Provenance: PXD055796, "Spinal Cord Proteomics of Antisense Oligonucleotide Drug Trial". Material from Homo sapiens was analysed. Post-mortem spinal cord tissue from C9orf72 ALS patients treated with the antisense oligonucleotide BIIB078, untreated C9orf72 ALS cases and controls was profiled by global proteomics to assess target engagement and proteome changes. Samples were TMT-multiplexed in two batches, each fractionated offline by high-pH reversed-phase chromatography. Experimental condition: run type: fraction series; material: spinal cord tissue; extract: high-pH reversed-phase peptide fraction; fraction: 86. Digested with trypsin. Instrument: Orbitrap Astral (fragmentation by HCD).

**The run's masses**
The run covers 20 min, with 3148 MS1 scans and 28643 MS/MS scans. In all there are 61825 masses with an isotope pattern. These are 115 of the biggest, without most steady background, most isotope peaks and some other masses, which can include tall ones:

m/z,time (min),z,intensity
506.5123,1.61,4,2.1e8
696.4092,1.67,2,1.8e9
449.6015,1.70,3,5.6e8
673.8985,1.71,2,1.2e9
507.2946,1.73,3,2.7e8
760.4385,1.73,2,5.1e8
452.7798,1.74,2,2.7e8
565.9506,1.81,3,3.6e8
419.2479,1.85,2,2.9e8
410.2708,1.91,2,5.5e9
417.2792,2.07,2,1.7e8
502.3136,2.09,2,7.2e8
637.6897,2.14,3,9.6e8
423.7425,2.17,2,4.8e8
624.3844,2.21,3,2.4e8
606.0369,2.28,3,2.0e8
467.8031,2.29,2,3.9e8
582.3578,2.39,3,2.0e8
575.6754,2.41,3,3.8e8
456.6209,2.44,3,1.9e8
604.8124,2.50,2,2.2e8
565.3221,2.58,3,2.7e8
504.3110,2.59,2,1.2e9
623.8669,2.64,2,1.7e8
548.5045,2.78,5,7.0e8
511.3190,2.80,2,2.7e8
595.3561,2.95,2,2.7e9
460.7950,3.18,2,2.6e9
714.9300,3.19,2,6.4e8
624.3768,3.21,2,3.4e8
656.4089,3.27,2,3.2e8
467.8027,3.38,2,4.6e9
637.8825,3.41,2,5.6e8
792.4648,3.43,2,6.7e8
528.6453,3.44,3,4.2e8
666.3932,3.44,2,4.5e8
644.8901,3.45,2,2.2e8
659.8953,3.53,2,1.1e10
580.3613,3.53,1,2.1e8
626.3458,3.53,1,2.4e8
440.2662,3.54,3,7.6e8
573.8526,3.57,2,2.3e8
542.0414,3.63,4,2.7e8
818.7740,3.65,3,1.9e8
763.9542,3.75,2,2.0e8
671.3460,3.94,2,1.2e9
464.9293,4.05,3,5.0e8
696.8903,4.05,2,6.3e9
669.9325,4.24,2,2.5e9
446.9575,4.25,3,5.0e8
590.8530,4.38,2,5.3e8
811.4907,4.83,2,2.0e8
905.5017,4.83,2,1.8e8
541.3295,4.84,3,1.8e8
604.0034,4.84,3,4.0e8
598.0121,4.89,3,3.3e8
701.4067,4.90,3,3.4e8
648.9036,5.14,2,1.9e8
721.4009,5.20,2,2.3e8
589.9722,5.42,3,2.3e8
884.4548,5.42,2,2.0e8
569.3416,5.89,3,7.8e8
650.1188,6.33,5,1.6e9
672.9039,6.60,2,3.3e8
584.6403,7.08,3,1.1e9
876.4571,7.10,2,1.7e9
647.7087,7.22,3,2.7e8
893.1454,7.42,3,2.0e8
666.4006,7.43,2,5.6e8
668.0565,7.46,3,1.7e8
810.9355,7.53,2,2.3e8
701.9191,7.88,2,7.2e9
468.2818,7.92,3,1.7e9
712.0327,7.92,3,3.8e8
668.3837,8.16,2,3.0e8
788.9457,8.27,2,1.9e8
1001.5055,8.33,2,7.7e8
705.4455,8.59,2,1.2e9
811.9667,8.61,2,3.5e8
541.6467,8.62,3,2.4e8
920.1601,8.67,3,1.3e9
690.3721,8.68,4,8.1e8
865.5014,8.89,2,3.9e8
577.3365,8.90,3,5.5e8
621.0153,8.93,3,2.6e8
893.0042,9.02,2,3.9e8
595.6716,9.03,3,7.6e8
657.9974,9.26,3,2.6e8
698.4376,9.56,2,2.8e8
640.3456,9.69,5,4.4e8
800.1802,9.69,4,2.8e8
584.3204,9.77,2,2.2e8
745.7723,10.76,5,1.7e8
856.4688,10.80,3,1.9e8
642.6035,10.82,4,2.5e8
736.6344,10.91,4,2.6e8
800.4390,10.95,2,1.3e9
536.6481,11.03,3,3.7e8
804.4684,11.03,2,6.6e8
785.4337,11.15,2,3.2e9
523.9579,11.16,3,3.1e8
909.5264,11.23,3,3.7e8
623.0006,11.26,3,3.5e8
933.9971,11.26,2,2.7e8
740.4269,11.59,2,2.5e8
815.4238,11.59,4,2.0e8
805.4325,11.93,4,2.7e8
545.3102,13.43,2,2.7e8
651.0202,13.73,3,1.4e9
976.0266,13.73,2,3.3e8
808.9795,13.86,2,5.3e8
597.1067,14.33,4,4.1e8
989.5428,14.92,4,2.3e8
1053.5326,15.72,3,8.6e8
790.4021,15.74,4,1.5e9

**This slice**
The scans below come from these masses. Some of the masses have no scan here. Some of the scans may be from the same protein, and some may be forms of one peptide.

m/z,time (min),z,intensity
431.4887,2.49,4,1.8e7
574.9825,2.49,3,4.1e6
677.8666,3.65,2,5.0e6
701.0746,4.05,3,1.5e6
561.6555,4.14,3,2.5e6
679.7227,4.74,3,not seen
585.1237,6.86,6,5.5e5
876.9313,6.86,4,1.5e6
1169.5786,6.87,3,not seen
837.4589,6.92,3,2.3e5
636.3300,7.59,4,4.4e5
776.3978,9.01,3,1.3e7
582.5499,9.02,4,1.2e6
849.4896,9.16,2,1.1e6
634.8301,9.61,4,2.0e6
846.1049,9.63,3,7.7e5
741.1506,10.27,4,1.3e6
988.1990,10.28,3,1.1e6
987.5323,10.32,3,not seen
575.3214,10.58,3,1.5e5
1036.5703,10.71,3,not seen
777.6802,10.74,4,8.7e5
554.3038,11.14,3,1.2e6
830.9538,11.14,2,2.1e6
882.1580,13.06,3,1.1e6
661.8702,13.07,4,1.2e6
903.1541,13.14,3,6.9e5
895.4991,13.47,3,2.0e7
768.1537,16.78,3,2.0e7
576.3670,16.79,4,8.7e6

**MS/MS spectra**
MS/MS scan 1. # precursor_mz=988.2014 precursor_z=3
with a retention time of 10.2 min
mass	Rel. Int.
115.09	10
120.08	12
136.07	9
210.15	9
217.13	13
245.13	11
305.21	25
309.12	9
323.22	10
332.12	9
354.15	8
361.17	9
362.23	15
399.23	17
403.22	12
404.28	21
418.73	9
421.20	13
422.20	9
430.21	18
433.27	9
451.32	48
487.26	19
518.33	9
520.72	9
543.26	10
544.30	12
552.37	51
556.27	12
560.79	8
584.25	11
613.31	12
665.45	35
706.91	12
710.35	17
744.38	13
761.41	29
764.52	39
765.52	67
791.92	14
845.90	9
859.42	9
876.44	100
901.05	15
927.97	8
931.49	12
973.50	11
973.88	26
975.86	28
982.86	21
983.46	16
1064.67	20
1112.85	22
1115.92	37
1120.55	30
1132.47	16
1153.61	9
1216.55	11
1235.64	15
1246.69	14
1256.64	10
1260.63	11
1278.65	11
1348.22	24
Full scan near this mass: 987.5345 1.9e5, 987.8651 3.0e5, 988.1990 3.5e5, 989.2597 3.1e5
What each peak is:
451.32 y(1)
552.37 y(2)
665.45 y(3)
764.52 y(4)
1064.67 y(7)
1278.65 y(21)^2
404.28 b(1)
518.33 b(2)
761.41 b(4)
876.44 b(5)
973.50 b(6)
1120.55 b(7)
744.38 b(4)-NH3
859.42 b(5)-NH3
983.46 b(16)-NH3^2
361.17 internal SSSV
120.08 Imm-F
305.21 intact tag
765.52 y(4)+i
Matches:
1) [+304.2071]-VNNEDPFRSATSSSVSNVVITK[+304.2071] with an M+3 precursor | 95%

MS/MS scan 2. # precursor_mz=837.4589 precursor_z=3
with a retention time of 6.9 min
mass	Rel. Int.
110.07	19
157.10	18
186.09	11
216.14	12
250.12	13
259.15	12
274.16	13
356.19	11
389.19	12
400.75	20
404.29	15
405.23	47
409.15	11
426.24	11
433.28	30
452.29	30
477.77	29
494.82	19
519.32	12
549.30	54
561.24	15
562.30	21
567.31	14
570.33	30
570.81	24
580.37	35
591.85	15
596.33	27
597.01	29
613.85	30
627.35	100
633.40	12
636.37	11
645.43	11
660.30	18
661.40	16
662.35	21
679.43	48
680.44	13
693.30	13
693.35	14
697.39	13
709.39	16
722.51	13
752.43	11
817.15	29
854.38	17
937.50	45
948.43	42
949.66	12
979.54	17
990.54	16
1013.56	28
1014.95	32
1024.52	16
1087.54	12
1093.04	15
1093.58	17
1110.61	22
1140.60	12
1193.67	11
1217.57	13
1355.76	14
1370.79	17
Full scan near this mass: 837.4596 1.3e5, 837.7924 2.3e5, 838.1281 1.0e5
What each peak is:
580.37 y(2)
679.43 y(3)
1013.56 y(6)
1110.61 y(7)
519.32 b(2)
477.77 b(6)^2
1140.60 b(8)
570.81 b(8)^2
627.35 b(9)^2
1093.58 y(7)-NH3
752.43 b(4)-NH3
405.23 b(5)-NH3^2
562.30 b(8)-NH3^2
110.07 Imm-H
Matches:
1) [+304.2071]-GR[+0.9840]LHGQEGLFPGNYVEK[+304.2071] | 85%

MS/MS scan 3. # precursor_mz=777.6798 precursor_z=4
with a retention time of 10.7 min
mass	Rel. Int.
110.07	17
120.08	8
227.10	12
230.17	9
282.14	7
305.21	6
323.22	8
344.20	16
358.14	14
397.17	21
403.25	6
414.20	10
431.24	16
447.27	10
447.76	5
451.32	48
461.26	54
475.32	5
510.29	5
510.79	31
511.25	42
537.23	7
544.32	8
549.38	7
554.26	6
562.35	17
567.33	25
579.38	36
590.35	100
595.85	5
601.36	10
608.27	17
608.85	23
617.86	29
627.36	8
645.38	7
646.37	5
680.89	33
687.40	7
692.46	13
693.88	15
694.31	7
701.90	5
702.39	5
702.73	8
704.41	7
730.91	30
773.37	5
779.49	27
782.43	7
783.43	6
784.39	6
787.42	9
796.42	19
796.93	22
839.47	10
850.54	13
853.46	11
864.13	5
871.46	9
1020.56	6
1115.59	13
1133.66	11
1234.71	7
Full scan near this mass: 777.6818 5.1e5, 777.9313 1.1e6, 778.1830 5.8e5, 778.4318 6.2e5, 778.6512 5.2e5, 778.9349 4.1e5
What each peak is:
451.32 y(1)
579.38 y(2)
692.46 y(3)
779.49 y(4)
850.54 y(5)
701.90 y(10)^2
475.32 b(2)
590.35 b(3)
687.40 b(4)
461.26 b(6)^2
510.79 b(7)^2
1133.66 b(8)
567.33 b(8)^2
1234.71 b(9)
617.86 b(9)^2
730.91 b(11)^2
796.42 b(12)^2
595.85 y(8)-H2O^2
608.85 b(9)-H2O^2
787.42 b(12)-H2O^2
562.35 a(3)
227.10 internal PE
282.14 internal PPS
358.14 internal PEM
397.17 internal PPSD
431.24 internal PPHV
544.32 internal PPHVL
110.07 Imm-H
305.21 intact tag
796.93 b(12)^2+i
Matches:
1) [+304.2071]-GIDPPHVLTPEMIPPSDRASLQK[+304.2071] with an M+1 precursor | 90%

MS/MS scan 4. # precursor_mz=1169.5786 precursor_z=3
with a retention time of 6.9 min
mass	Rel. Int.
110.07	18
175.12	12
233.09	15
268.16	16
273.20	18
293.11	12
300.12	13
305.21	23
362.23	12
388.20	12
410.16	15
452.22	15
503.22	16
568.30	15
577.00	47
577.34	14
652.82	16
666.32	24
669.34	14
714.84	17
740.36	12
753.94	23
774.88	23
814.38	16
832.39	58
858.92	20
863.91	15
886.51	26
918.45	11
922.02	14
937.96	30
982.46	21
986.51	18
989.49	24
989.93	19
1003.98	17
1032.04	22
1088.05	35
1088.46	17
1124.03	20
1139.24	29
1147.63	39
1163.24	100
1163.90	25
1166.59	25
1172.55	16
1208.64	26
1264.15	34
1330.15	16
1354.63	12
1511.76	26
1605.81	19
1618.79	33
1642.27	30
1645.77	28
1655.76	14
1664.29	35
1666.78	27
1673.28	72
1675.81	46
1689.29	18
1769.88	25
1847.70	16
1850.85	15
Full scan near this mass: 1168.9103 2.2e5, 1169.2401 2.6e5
What each peak is:
175.12 y(1)
1208.64 y(7)
669.34 y(8)^2
666.32 b(8)^2
714.84 b(9)^2
937.96 b(13)^2
1645.77 b(11)-NH3
110.07 Imm-H
305.21 intact tag
Matches:
1) [+304.2071]-RDHC[+57.0215]QWGSPFSVIEYEC[+57.0215]K[+304.2071]PNETR with an M+3 precursor | 55%

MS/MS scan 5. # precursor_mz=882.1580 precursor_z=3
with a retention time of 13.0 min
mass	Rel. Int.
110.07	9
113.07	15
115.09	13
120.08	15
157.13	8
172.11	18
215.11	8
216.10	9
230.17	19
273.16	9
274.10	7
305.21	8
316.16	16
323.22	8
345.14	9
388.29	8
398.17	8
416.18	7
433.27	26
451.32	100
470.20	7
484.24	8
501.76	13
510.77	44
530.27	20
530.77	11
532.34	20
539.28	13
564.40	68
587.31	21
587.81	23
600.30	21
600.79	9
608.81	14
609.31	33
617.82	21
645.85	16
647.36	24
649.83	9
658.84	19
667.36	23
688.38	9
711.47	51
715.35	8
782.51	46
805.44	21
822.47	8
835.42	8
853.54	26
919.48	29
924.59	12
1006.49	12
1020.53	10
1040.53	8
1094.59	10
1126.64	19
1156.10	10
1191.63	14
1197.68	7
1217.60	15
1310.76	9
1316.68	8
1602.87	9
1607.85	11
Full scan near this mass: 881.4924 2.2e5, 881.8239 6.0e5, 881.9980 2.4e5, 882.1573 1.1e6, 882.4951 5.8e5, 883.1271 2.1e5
What each peak is:
451.32 y(1)
564.40 y(2)
711.47 y(3)
782.51 y(4)
853.54 y(5)
924.59 y(6)
1126.64 y(8)
1197.68 y(9)
1310.76 y(10)
433.27 b(1)
532.34 b(2)
647.36 b(3)
805.44 b(5)
617.82 b(9)^2
667.36 b(10)^2
1040.53 b(18)^2
1217.60 b(9)-NH3
608.81 b(9)-H2O^2
609.31 b(9)-NH3^2
1316.68 b(10)-NH3
658.84 b(10)-NH3^2
274.10 internal DTG
345.14 internal ASDA
120.08 Imm-F
305.21 intact tag
Matches:
1) [+304.2071]-QVDTGN[+0.9840]TGRVLASDAAAFLK[+304.2071] with an M+1 precursor | 90%

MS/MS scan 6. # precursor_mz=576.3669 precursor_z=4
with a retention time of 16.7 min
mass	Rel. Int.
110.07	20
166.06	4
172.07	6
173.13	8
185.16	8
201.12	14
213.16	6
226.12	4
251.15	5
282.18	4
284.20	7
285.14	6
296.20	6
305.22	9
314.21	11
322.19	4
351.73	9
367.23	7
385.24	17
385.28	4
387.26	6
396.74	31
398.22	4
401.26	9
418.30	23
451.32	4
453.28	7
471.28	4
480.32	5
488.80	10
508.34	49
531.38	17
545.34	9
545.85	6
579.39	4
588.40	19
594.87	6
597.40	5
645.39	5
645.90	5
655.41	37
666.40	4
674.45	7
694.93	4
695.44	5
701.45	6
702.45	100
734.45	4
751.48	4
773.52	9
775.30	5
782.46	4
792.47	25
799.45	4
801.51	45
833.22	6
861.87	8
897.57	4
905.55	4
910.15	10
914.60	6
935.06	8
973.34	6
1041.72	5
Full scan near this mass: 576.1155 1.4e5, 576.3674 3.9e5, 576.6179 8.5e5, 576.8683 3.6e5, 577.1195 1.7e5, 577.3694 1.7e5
What each peak is:
451.32 y(1)
508.34 y(2)
655.41 y(3)
792.47 y(4)
396.74 y(4)^2
905.55 y(5)
453.28 y(5)^2
488.80 y(6)^2
545.34 y(7)^2
594.87 y(8)^2
645.39 y(9)^2
694.93 y(10)^2
751.48 y(11)^2
418.30 b(1)
531.38 b(2)
588.40 b(3)
702.45 b(4)
801.51 b(5)
914.60 b(6)
897.57 b(6)-NH3
674.45 a(4)
172.07 internal GN
173.13 internal VT-CO
185.16 internal VL-CO
201.12 internal VT
213.16 internal VL
251.15 internal IH
284.20 internal VLA
285.14 internal HF
296.20 internal LVT-H2O
314.21 internal LVT
322.19 internal AIH
385.24 internal TVLA
110.07 Imm-H
305.22 intact tag
645.90 y(9)^2+i
Matches:
1) [+304.2071]-LLGNVLVTVLAIHFGK[+304.2071] | 99%

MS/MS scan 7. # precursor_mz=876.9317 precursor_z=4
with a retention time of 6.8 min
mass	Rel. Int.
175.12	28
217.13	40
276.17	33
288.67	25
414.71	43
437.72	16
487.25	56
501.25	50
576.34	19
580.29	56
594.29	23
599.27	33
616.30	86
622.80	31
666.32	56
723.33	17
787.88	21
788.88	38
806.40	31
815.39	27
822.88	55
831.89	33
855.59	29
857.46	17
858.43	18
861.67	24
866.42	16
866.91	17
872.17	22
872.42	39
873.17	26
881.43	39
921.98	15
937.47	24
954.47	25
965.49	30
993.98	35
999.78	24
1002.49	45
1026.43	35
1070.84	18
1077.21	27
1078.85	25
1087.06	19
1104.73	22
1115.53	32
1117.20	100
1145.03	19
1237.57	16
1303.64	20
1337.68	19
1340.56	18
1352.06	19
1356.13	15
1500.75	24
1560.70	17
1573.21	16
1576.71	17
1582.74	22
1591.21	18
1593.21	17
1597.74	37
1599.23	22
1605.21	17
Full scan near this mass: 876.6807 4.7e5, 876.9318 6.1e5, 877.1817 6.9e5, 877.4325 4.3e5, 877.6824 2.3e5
What each peak is:
175.12 y(1)
276.17 y(2)
616.30 y(5)
1337.68 y(8)
1500.75 y(9)
815.39 y(10)^2
1087.06 y(15)^2
576.34 b(2)
288.67 b(2)^2
501.25 b(5)^2
594.29 b(6)^2
622.80 b(7)^2
666.32 b(8)^2
831.89 b(11)^2
881.43 b(12)^2
1002.49 b(14)^2
599.27 y(5)-NH3
806.40 y(10)-H2O^2
822.88 b(11)-H2O^2
993.98 b(14)-NH3^2
872.17 p-H2O^4
872.42 p-NH3^4
Matches:
1) [+304.2071]-RDHC[+57.0215]QWGSPFSVIEYEC[+57.0215]K[+304.2071]PNETR with an M+1 precursor | 99%

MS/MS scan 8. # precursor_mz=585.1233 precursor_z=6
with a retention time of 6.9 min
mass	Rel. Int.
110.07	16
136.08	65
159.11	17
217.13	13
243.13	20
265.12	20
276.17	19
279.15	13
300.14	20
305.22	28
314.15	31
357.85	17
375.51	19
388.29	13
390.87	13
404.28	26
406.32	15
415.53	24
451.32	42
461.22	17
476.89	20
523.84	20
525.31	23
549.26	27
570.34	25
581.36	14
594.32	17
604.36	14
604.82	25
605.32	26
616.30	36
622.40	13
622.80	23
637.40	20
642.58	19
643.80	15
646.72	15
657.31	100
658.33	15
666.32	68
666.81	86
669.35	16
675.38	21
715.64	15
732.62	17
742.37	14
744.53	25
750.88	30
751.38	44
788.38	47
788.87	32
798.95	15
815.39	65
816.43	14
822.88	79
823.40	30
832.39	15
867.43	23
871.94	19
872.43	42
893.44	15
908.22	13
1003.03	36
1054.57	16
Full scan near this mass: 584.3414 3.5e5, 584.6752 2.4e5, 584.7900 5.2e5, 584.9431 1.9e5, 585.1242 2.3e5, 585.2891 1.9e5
What each peak is:
276.17 y(2)
616.30 y(5)
604.82 y(7)^2
669.35 y(8)^2
750.88 y(9)^2
815.39 y(10)^2
871.94 y(11)^2
622.80 b(7)^2
415.53 b(7)^3
666.32 b(8)^2
476.89 b(9)^3
788.38 b(10)^2
300.14 y(5)-NH3^2
742.37 y(9)-NH3^2
657.31 b(8)-H2O^2
822.88 b(11)-H2O^2
872.43 b(12)-H2O^2
243.13 internal IE
110.07 Imm-H
136.08 Imm-Y
305.22 intact tag
605.32 y(7)^2+i
666.81 b(8)^2+i
751.38 y(9)^2+i
Matches:
1) [+304.2071]-RDHC[+57.0215]QWGSPFSVIEYEC[+57.0215]K[+304.2071]PNETR with an M+2 precursor | 99%

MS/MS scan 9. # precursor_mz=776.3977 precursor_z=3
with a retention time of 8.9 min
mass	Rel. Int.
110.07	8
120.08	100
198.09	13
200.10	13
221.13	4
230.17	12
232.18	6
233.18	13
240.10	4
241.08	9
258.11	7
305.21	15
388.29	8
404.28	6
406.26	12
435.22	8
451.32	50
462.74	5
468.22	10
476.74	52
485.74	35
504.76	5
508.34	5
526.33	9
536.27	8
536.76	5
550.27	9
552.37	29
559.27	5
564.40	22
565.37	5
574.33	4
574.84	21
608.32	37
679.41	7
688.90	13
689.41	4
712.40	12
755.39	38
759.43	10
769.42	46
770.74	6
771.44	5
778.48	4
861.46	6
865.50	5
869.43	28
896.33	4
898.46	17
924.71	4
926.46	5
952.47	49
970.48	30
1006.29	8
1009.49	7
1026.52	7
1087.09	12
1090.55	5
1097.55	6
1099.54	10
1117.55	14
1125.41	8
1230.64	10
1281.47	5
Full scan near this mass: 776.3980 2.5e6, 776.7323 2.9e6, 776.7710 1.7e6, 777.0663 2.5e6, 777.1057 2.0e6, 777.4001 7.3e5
What each peak is:
451.32 y(1)
552.37 y(2)
712.40 y(3)
769.42 y(4)
898.46 y(5)
1026.52 y(6)
1097.55 y(7)
406.26 b(1)
608.32 b(3)
755.39 b(4)
869.43 b(5)
970.48 b(6)
1117.55 b(7)
1230.64 b(8)
1009.49 y(6)-NH3
504.76 y(6)-H2O^2
952.47 b(6)-H2O
1099.54 b(7)-H2O
200.10 internal AQ
240.10 internal QE-H2O
258.11 internal QE
120.08 Imm-F
305.21 intact tag
Matches:
1) [+304.2071]-TSDFNTFLAQEGC[+57.0215]TK[+304.2071] | 99%

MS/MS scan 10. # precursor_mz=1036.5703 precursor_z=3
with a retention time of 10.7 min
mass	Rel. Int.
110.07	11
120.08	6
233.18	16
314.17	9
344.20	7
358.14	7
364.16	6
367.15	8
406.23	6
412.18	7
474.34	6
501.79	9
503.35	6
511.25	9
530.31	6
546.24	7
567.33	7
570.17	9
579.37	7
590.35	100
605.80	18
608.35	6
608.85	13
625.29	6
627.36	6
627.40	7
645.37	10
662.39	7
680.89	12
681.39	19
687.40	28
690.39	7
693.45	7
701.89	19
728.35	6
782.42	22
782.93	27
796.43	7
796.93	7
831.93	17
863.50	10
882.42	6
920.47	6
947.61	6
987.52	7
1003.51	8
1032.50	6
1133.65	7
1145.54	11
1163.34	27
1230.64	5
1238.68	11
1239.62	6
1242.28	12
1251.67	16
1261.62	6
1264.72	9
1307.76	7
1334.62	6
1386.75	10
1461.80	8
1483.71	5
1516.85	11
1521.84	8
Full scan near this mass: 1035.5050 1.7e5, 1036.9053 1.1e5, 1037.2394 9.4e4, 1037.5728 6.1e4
What each peak is:
693.45 y(3)
1516.85 y(11)
590.35 b(3)
687.40 b(4)
1133.65 b(8)
567.33 b(8)^2
796.43 b(12)^2
1386.75 y(10)-NH3
501.79 b(7)-H2O^2
608.85 b(9)-H2O^2
358.14 internal PEM
645.37 internal PPHVLT
110.07 Imm-H
796.93 b(12)^2+i
Matches:
1) [+304.2071]-GIDPPHVLTPEMIPPSDRASLQ[+0.9840]K[+304.2071] | 20%
2) [+304.2071]-GIDPPHVLTPEMIPPSDRASLQK[+304.2071] with an M+1 precursor | 15%
Either deamidation, or the instrument picked a heavier isotope.

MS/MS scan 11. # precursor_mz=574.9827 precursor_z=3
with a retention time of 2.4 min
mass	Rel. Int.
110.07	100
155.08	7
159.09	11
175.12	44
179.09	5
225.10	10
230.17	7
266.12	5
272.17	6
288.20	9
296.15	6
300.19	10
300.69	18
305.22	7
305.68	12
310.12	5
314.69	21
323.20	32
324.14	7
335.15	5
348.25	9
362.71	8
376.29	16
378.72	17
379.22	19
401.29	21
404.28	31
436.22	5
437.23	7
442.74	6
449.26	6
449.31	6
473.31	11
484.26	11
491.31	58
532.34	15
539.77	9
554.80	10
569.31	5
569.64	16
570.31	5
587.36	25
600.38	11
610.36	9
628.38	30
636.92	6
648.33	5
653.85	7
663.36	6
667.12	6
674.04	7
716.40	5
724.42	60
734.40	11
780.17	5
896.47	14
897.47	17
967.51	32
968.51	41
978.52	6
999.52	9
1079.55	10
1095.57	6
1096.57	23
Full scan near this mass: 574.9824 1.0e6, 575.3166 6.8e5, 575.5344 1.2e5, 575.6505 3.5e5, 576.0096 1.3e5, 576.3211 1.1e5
What each peak is:
175.12 y(1)
288.20 y(2)
401.29 y(3)
587.36 y(4)
724.42 y(5)
362.71 y(5)^2
896.47 y(7)
967.51 y(8)
484.26 y(8)^2
1095.57 y(9)
404.28 b(1)
491.31 b(2)
628.38 b(3)
314.69 b(3)^2
378.72 b(4)^2
442.74 b(6)^2
999.52 b(7)
539.77 y(9)-NH3^2
473.31 b(2)-H2O
610.36 b(3)-H2O
305.68 b(3)-H2O^2
376.29 a(1)
600.38 a(3)
569.31 p-NH3^3
225.10 internal SH
266.12 internal HQ
296.15 internal HW-CO
310.12 internal GDH
324.14 internal HW
437.23 internal HWL
110.07 Imm-H
159.09 Imm-W
305.22 intact tag
Matches:
1) [+304.2071]-VSHQAGDHWLIR | 99%

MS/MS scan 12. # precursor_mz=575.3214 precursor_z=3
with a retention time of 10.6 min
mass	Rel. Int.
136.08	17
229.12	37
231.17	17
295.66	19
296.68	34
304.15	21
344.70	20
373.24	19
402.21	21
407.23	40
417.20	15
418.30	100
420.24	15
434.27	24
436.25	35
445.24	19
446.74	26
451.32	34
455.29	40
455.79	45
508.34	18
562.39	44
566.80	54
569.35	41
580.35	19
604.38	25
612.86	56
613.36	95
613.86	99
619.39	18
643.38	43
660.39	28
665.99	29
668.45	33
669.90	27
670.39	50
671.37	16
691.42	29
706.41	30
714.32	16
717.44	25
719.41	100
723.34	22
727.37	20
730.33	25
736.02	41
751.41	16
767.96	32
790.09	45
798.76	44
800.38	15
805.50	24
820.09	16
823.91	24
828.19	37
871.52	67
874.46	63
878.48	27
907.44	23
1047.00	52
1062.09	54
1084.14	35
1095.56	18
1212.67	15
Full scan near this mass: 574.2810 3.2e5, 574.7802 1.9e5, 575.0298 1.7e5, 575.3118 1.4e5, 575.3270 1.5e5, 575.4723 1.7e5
What each peak is:
451.32 y(1)
508.34 y(2)
706.41 y(4)
446.74 y(6)^2
418.30 b(1)
604.38 b(2)
719.41 b(3)
344.70 y(4)-H2O^2
402.21 y(5)-H2O^2
874.46 y(6)-H2O
Matches:
1) [+304.2071]-IWDLADT[-18.0106]DGK[+304.2071] | 50%
2) [+304.2071]-IWDLADTD[-18.0106]GK[+304.2071] | 35%
These differ only in where the modification sits.

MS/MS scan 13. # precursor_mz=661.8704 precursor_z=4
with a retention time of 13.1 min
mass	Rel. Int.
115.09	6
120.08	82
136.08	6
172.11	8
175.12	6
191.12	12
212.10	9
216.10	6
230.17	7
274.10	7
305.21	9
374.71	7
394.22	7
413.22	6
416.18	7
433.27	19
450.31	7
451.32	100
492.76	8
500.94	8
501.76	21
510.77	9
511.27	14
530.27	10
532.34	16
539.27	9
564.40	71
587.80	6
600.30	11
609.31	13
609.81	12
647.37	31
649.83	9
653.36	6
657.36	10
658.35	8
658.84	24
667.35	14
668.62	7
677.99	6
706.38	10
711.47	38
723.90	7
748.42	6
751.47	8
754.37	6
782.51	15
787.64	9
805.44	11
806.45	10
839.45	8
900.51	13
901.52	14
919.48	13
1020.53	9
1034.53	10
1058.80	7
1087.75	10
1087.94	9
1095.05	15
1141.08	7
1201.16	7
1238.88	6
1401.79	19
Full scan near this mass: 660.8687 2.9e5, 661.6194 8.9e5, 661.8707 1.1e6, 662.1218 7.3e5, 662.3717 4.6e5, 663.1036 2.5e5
What each peak is:
451.32 y(1)
564.40 y(2)
711.47 y(3)
782.51 y(4)
433.27 b(1)
532.34 b(2)
647.37 b(3)
748.42 b(4)
805.44 b(5)
667.35 b(10)^2
723.90 b(11)^2
609.31 b(9)-NH3^2
658.35 b(10)-H2O^2
658.84 b(10)-NH3^2
657.36 p-NH3^4
274.10 internal DTG
120.08 Imm-F
305.21 intact tag
Matches:
1) [+304.2071]-QVDTGN[+0.9840]TGRVLASDAAAFLK[+304.2071] with an M+1 precursor | 65%
2) [+304.2071]-QVDTGNTGRVLASDAAAFLK[+304.2071] with an M+2 precursor | 20%
Either deamidation, or the instrument picked a heavier isotope.

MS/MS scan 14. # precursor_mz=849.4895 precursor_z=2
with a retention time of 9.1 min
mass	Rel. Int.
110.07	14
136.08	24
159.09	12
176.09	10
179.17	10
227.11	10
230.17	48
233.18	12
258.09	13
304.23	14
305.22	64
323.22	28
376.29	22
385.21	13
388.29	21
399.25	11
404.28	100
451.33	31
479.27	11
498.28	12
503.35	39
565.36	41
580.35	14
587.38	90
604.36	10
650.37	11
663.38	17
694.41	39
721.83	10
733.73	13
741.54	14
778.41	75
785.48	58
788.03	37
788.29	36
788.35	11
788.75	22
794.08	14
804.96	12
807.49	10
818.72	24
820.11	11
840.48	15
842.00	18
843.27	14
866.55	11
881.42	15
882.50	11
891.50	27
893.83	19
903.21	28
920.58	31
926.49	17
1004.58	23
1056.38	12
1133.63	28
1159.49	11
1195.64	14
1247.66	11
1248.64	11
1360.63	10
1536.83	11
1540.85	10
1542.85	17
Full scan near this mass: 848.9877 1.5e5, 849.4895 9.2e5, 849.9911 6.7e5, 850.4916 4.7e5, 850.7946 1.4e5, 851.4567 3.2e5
What each peak is:
451.33 y(1)
565.36 y(2)
694.41 y(3)
807.49 y(4)
920.58 y(5)
1195.64 y(7)
404.28 b(1)
503.35 b(2)
663.38 b(3)
778.41 b(4)
891.50 b(5)
1004.58 b(6)
1133.63 b(7)
1247.66 b(8)
376.29 a(1)
840.48 p-H2O^2
305.22 intact tag
Matches:
1) [+304.2071]-VVC[+57.0215]DLIENK[+304.2071] | 99%

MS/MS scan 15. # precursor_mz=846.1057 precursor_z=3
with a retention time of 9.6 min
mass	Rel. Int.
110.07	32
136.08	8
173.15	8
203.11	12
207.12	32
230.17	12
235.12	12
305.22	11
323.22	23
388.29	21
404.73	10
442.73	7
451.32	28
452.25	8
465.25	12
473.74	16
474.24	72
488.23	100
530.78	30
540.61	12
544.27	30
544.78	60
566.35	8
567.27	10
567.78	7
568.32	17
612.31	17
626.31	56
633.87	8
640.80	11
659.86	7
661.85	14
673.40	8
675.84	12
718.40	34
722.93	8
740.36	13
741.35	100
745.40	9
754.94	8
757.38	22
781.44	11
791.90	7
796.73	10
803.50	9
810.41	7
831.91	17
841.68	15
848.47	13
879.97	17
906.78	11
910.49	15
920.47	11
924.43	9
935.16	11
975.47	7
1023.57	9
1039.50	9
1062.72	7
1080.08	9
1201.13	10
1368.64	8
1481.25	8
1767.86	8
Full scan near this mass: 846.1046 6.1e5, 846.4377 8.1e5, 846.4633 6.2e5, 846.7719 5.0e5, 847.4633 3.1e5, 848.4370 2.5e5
What each peak is:
451.32 y(1)
566.35 y(2)
781.44 y(4)
910.49 y(5)
1023.57 y(6)
465.25 b(1)
612.31 b(2)
741.35 b(3)
975.47 b(5)
488.23 b(5)^2
544.78 b(6)^2
626.31 b(7)^2
675.84 b(8)^2
757.38 b(9)^2
207.12 internal PH-CO
235.12 internal PH
110.07 Imm-H
136.08 Imm-Y
305.22 intact tag
Matches:
1) [+304.2071]-C[+57.0215]FEPHLYVYIESQDK[+304.2071] | 99%

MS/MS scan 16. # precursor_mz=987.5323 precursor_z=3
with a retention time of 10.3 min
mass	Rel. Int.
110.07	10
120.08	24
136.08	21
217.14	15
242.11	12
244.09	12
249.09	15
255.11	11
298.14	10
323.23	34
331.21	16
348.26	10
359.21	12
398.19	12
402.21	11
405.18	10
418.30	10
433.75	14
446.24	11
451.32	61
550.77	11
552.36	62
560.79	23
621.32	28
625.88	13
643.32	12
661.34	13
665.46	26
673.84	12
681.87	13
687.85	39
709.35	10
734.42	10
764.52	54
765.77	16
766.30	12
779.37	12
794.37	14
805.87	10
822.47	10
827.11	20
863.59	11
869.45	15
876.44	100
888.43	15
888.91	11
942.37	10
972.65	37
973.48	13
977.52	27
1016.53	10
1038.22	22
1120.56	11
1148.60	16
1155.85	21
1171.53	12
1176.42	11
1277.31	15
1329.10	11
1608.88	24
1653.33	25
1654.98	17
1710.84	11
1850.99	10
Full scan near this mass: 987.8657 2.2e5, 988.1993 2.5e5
What each peak is:
451.32 y(1)
552.36 y(2)
665.46 y(3)
764.52 y(4)
863.59 y(5)
876.44 b(5)
973.48 b(6)
1120.56 b(7)
673.84 b(9)-NH3^2
709.35 b(10)-NH3^2
120.08 Imm-F
Matches:
1) [+304.2071]-VNNEDPFRSATSSSVSN[+0.9840]VVITK[+304.2071] | 70%
2) [+304.2071]-VNNEDPFRSATSSSVSNVVITK[+304.2071] with an M+1 precursor | 20%
Either deamidation, or the instrument picked a heavier isotope.

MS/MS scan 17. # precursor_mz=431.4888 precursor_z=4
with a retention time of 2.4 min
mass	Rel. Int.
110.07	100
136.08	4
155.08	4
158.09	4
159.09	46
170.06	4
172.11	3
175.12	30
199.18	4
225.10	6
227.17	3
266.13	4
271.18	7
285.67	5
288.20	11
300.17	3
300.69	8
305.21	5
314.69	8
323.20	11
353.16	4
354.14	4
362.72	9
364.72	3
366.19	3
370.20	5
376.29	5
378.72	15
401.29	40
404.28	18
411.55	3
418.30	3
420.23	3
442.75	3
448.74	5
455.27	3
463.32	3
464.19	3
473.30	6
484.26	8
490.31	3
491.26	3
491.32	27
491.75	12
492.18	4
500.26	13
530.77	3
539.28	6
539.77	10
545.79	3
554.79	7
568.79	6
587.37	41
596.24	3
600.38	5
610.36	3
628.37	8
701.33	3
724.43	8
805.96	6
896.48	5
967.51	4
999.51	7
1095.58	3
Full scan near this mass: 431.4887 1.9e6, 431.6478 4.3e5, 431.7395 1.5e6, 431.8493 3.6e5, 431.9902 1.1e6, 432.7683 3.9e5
Same neutral mass as scan 11, at another charge and at about the same time. The peaks in common include scan 11's y(3), y(4), y(5), y(5)^2, y(7), y(8), y(8)^2 and y(9).
What each peak is:
175.12 y(1)
288.20 y(2)
401.29 y(3)
587.37 y(4)
724.43 y(5)
362.72 y(5)^2
420.23 y(6)^2
896.48 y(7)
448.74 y(7)^2
967.51 y(8)
484.26 y(8)^2
1095.58 y(9)
411.55 y(10)^3
404.28 b(1)
491.32 b(2)
628.37 b(3)
314.69 b(3)^2
378.72 b(4)^2
442.75 b(6)^2
999.51 b(7)
500.26 b(7)^2
568.79 b(8)^2
158.09 y(1)-NH3
271.18 y(2)-NH3
285.67 y(4)-NH3^2
539.28 y(9)-H2O^2
539.77 y(9)-NH3^2
473.30 b(2)-H2O
610.36 b(3)-H2O
491.26 b(7)-H2O^2
491.75 b(7)-NH3^2
376.29 a(1)
463.32 a(2)
600.38 a(3)
199.18 internal LI-CO
225.10 internal SH
227.17 internal LI
266.13 internal HQ
300.17 internal WL
353.16 internal SHQ
110.07 Imm-H
159.09 Imm-W
305.21 intact tag
Matches:
1) [+304.2071]-VSHQAGDHWLIR | 99%

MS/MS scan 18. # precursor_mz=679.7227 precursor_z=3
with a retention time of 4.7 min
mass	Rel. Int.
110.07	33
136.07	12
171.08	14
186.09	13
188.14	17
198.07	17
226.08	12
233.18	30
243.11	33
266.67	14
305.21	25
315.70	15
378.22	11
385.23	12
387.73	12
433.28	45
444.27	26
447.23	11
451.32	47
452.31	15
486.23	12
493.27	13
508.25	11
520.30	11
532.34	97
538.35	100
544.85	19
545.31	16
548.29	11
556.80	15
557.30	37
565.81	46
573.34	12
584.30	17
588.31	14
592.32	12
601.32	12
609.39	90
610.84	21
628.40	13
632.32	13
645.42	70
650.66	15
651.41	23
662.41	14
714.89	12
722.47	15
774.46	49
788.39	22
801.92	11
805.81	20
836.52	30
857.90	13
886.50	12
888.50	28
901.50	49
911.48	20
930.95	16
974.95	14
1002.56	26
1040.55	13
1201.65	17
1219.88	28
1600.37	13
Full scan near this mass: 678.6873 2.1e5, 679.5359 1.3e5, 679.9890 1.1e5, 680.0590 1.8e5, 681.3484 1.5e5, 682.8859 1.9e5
What each peak is:
451.32 y(1)
538.35 y(2)
609.39 y(3)
722.47 y(4)
836.52 y(5)
433.28 b(1)
532.34 b(2)
645.42 b(3)
774.46 b(4)
888.50 b(5)
1002.56 b(6)
1201.65 b(8)
628.40 b(3)-NH3
243.11 internal NQ
305.21 intact tag
Matches:
1) [+304.2071]-QVLENNQANLASK[+304.2071] | 99%

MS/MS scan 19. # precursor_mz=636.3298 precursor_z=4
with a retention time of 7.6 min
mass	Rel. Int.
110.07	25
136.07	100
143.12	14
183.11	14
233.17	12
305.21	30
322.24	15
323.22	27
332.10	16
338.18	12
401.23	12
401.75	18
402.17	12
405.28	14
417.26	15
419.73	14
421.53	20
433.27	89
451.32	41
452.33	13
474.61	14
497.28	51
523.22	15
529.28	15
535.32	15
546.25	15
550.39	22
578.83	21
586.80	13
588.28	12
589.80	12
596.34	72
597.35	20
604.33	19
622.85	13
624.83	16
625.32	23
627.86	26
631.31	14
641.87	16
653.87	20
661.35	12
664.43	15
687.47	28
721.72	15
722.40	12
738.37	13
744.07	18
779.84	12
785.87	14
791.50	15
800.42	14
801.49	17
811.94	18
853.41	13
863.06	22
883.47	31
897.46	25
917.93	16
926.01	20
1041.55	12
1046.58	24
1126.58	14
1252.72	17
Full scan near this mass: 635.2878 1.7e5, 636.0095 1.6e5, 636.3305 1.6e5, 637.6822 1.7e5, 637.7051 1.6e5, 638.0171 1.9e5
What each peak is:
451.32 y(1)
550.39 y(2)
664.43 y(3)
801.49 y(4)
1046.58 y(6)
722.40 y(10)^2
433.27 b(1)
596.34 b(2)
405.28 a(1)
332.10 internal C[+57.0215]GN
110.07 Imm-H
136.07 Imm-Y
305.21 intact tag
Matches:
1) [+304.2071]-QYLDDC[+57.0215]GNIINMHNVK[+304.2071] | 99%

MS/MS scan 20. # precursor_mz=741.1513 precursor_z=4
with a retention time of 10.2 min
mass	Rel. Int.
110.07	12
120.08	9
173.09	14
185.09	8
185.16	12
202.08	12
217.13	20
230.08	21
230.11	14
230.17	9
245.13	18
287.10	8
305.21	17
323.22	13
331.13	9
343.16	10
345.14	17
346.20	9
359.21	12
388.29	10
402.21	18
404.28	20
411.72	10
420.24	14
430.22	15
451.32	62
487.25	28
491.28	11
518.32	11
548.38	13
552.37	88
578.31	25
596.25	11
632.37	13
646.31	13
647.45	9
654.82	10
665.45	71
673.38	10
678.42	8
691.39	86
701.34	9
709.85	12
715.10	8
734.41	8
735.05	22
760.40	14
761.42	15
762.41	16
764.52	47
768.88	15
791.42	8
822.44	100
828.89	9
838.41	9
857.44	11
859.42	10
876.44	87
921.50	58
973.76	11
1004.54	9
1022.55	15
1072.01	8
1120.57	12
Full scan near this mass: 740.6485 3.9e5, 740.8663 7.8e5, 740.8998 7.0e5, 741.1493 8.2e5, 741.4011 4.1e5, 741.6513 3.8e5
What each peak is:
451.32 y(1)
552.37 y(2)
665.45 y(3)
764.52 y(4)
404.28 b(1)
518.32 b(2)
632.37 b(3)
761.42 b(4)
876.44 b(5)
1120.57 b(7)
647.45 y(3)-H2O
859.42 b(5)-NH3
120.08 Imm-F
305.21 intact tag
Matches:
1) [+304.2071]-VNNEDPFRSATSSSVSN[+0.9840]VVITK[+304.2071] with an M+1 precursor | 85%
2) [+304.2071]-VNNEDPFRSATSSSVSNVVITK[+304.2071] with an M+2 precursor | 5%
Either deamidation, or the instrument picked a heavier isotope.

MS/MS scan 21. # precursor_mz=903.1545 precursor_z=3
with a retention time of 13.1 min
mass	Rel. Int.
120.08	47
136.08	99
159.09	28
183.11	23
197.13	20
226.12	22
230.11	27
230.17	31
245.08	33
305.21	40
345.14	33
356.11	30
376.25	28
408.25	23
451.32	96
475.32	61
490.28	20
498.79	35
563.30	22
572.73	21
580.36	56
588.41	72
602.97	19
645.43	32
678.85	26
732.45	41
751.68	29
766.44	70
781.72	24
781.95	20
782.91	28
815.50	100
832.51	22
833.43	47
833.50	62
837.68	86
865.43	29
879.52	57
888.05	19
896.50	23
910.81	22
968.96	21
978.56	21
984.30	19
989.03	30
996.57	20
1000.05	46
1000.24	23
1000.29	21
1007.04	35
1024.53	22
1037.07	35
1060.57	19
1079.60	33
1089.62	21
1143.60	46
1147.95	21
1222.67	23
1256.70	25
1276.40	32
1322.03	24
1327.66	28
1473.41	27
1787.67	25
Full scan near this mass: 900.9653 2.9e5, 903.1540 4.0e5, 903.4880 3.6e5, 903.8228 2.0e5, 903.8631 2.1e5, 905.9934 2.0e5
What each peak is:
451.32 y(1)
580.36 y(2)
766.44 y(3)
879.52 y(4)
1222.67 y(7)
376.25 b(1)
475.32 b(2)
588.41 b(3)
645.43 b(4)
732.45 b(5)
833.50 b(6)
996.57 b(7)
1143.60 b(8)
1256.70 b(9)
1089.62 y(6)-H2O
815.50 b(6)-H2O
978.56 b(7)-H2O
1079.60 b(8)-CH4SO
230.11 internal TQ
245.08 internal DE
345.14 internal TQD
136.08 Imm-Y
159.09 Imm-W
305.21 intact tag
Matches:
1) [+304.2071]-AVIGSTYM[+15.9949]LTQDEVLWEK[+304.2071] | 99%

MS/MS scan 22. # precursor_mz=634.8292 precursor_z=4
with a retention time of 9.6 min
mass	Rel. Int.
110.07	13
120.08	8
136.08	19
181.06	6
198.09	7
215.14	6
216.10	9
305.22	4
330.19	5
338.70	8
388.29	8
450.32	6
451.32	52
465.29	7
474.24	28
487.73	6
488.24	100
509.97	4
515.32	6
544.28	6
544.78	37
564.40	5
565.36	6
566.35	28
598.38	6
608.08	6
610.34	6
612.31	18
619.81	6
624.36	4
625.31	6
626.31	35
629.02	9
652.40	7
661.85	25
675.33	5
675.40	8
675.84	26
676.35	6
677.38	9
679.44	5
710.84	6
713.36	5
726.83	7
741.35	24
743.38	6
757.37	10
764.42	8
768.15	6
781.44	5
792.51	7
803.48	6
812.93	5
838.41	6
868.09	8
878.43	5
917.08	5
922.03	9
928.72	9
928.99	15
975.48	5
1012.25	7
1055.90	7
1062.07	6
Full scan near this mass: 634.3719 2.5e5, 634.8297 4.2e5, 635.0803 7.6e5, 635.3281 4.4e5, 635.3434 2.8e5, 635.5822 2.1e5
Same neutral mass as scan 15, in a different charge state and at about the same time. The peaks in common include that scan's b(5)^2, b(6)^2, b(7)^2, b(8)^2, b(9)^2, y(1), y(2) and y(4).
What each peak is:
451.32 y(1)
566.35 y(2)
781.44 y(4)
612.31 b(2)
741.35 b(3)
838.41 b(4)
975.48 b(5)
488.24 b(5)^2
544.78 b(6)^2
626.31 b(7)^2
675.84 b(8)^2
757.37 b(9)^2
878.43 b(11)^2
677.38 y(3)-NH3
338.70 y(3)-H2O^2
764.42 y(4)-NH3
713.36 a(3)
198.09 internal SQ-H2O
216.10 internal SQ
610.34 internal PHLYV
110.07 Imm-H
120.08 Imm-F
136.08 Imm-Y
305.22 intact tag
Matches:
1) [+304.2071]-C[+57.0215]FEPHLYVYIESQDK[+304.2071] | 99%

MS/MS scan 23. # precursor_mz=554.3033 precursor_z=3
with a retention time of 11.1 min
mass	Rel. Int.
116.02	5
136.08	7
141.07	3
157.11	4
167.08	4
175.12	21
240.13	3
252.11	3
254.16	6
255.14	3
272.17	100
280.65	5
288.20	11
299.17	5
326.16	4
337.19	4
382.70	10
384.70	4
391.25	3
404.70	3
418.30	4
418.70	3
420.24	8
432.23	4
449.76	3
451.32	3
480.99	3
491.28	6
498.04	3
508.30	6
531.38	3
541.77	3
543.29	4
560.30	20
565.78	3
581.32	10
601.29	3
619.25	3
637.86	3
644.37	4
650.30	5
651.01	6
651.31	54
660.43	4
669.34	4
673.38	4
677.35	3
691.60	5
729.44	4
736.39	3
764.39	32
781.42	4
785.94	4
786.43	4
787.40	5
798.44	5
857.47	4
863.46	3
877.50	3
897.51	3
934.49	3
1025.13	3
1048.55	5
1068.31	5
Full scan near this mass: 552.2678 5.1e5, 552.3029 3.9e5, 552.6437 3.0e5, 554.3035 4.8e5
What each peak is:
175.12 y(1)
272.17 y(2)
798.44 y(7)
897.51 y(8)
420.24 b(1)
491.28 b(2)
651.31 b(3)
764.39 b(4)
863.46 b(5)
934.49 b(6)
1048.55 b(7)
254.16 y(2)-H2O
255.14 y(2)-NH3
781.42 y(7)-NH3
736.39 a(4)
299.17 internal ANI
Matches:
1) [+304.2071]-DAC[+57.0215]LVANILDPR | 99%

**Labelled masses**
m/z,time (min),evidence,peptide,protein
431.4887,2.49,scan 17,[+304.2071]-VSHQAGDHWLIR,MVP
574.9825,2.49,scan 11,[+304.2071]-VSHQAGDHWLIR,MVP
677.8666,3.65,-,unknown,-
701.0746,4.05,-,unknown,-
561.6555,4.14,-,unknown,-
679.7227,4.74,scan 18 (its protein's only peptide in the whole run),[+304.2071]-QVLENNQANLASK[+304.2071],ZEB1 (rests on one peptide)
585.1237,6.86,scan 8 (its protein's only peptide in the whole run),[+304.2071]-RDHC[+57.0215]QWGSPFSVIEYEC[+57.0215]K[+304.2071]PNETR with an M+2 precursor,CNRIP1 (rests on one peptide)
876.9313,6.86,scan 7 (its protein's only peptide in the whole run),[+304.2071]-RDHC[+57.0215]QWGSPFSVIEYEC[+57.0215]K[+304.2071]PNETR with an M+1 precursor,CNRIP1 (rests on one peptide)
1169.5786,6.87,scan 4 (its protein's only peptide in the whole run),[+304.2071]-RDHC[+57.0215]QWGSPFSVIEYEC[+57.0215]K[+304.2071]PNETR with an M+3 precursor (uncertain),"CNRIP1, if the peptide is right (rests on one peptide)"
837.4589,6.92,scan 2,[+304.2071]-GR[+0.9840]LHGQEGLFPGNYVEK[+304.2071],MYO1F
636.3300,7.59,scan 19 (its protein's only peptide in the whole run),[+304.2071]-QYLDDC[+57.0215]GNIINMHNVK[+304.2071],CDK16 (rests on one peptide)
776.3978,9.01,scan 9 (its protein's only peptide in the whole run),[+304.2071]-TSDFNTFLAQEGC[+57.0215]TK[+304.2071],CHORDC1 (rests on one peptide)
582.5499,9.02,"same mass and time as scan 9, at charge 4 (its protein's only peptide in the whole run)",[+304.2071]-TSDFNTFLAQEGC[+57.0215]TK[+304.2071],CHORDC1 (rests on one peptide)
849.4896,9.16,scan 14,[+304.2071]-VVC[+57.0215]DLIENK[+304.2071],MYO1F
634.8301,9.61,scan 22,[+304.2071]-C[+57.0215]FEPHLYVYIESQDK[+304.2071],VPS53
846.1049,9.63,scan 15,[+304.2071]-C[+57.0215]FEPHLYVYIESQDK[+304.2071],VPS53
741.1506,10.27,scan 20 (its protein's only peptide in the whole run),[+304.2071]-VNNEDPFRSATSSSVSN[+0.9840]VVITK[+304.2071] with an M+1 precursor,EPS15 (rests on one peptide)
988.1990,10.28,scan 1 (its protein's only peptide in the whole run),[+304.2071]-VNNEDPFRSATSSSVSNVVITK[+304.2071] with an M+3 precursor,EPS15 (rests on one peptide)
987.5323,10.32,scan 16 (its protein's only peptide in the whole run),[+304.2071]-VNNEDPFRSATSSSVSN[+0.9840]VVITK[+304.2071] (uncertain),EPS15 (rests on one peptide)
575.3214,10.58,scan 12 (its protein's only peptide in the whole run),[+304.2071]-IWDLADT[-18.0106]DGK[+304.2071] (site uncertain),EPS15 (rests on one peptide)
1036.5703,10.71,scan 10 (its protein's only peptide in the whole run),[+304.2071]-GIDPPHVLTPEMIPPSDRASLQ[+0.9840]K[+304.2071] (only a guess),"EPS15, if the peptide is right (rests on one peptide)"
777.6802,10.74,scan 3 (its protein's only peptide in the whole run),[+304.2071]-GIDPPHVLTPEMIPPSDRASLQK[+304.2071] with an M+1 precursor,EPS15 (rests on one peptide)
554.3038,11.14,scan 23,[+304.2071]-DAC[+57.0215]LVANILDPR,VPS53
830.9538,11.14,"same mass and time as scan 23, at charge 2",[+304.2071]-DAC[+57.0215]LVANILDPR,VPS53
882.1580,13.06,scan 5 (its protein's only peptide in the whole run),[+304.2071]-QVDTGN[+0.9840]TGRVLASDAAAFLK[+304.2071] with an M+1 precursor,EPS15 (rests on one peptide)
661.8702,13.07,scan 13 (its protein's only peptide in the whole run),[+304.2071]-QVDTGN[+0.9840]TGRVLASDAAAFLK[+304.2071] with an M+1 precursor (uncertain),EPS15 (rests on one peptide)
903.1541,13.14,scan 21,[+304.2071]-AVIGSTYM[+15.9949]LTQDEVLWEK[+304.2071],MVP
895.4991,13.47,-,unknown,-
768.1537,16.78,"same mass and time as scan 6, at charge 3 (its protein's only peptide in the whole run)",[+304.2071]-LLGNVLVTVLAIHFGK[+304.2071],HBG2 (or a close relative) (rests on one peptide)
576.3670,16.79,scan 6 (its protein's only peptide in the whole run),[+304.2071]-LLGNVLVTVLAIHFGK[+304.2071],HBG2 (or a close relative) (rests on one peptide)

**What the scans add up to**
- Scans 1, 3, 5, 12, 13, 16 and 20: 4 peptides of Epidermal growth factor receptor substrate 15 (EPS15, P42566). These scans cover residues 25-44, 56-65, 296-318 and 733-754 of its 896 residues. Scan 10 may belong here too.
- Scans 2 and 14: 2 peptides of Unconventional myosin-If (MYO1F, O00160). These scans cover residues 443-451 and 1081-1097 of its 1098 residues.
- Scans 11, 17 and 21: 2 peptides of Major vault protein (MVP, Q14764). These scans cover residues 349-360 and 400-417 of its 893 residues.
- Scans 15, 22 and 23: 2 peptides of Vacuolar protein sorting-associated protein 53 homolog (VPS53, Q5VIR6). These scans cover residues 240-251 and 424-438 of its 832 residues.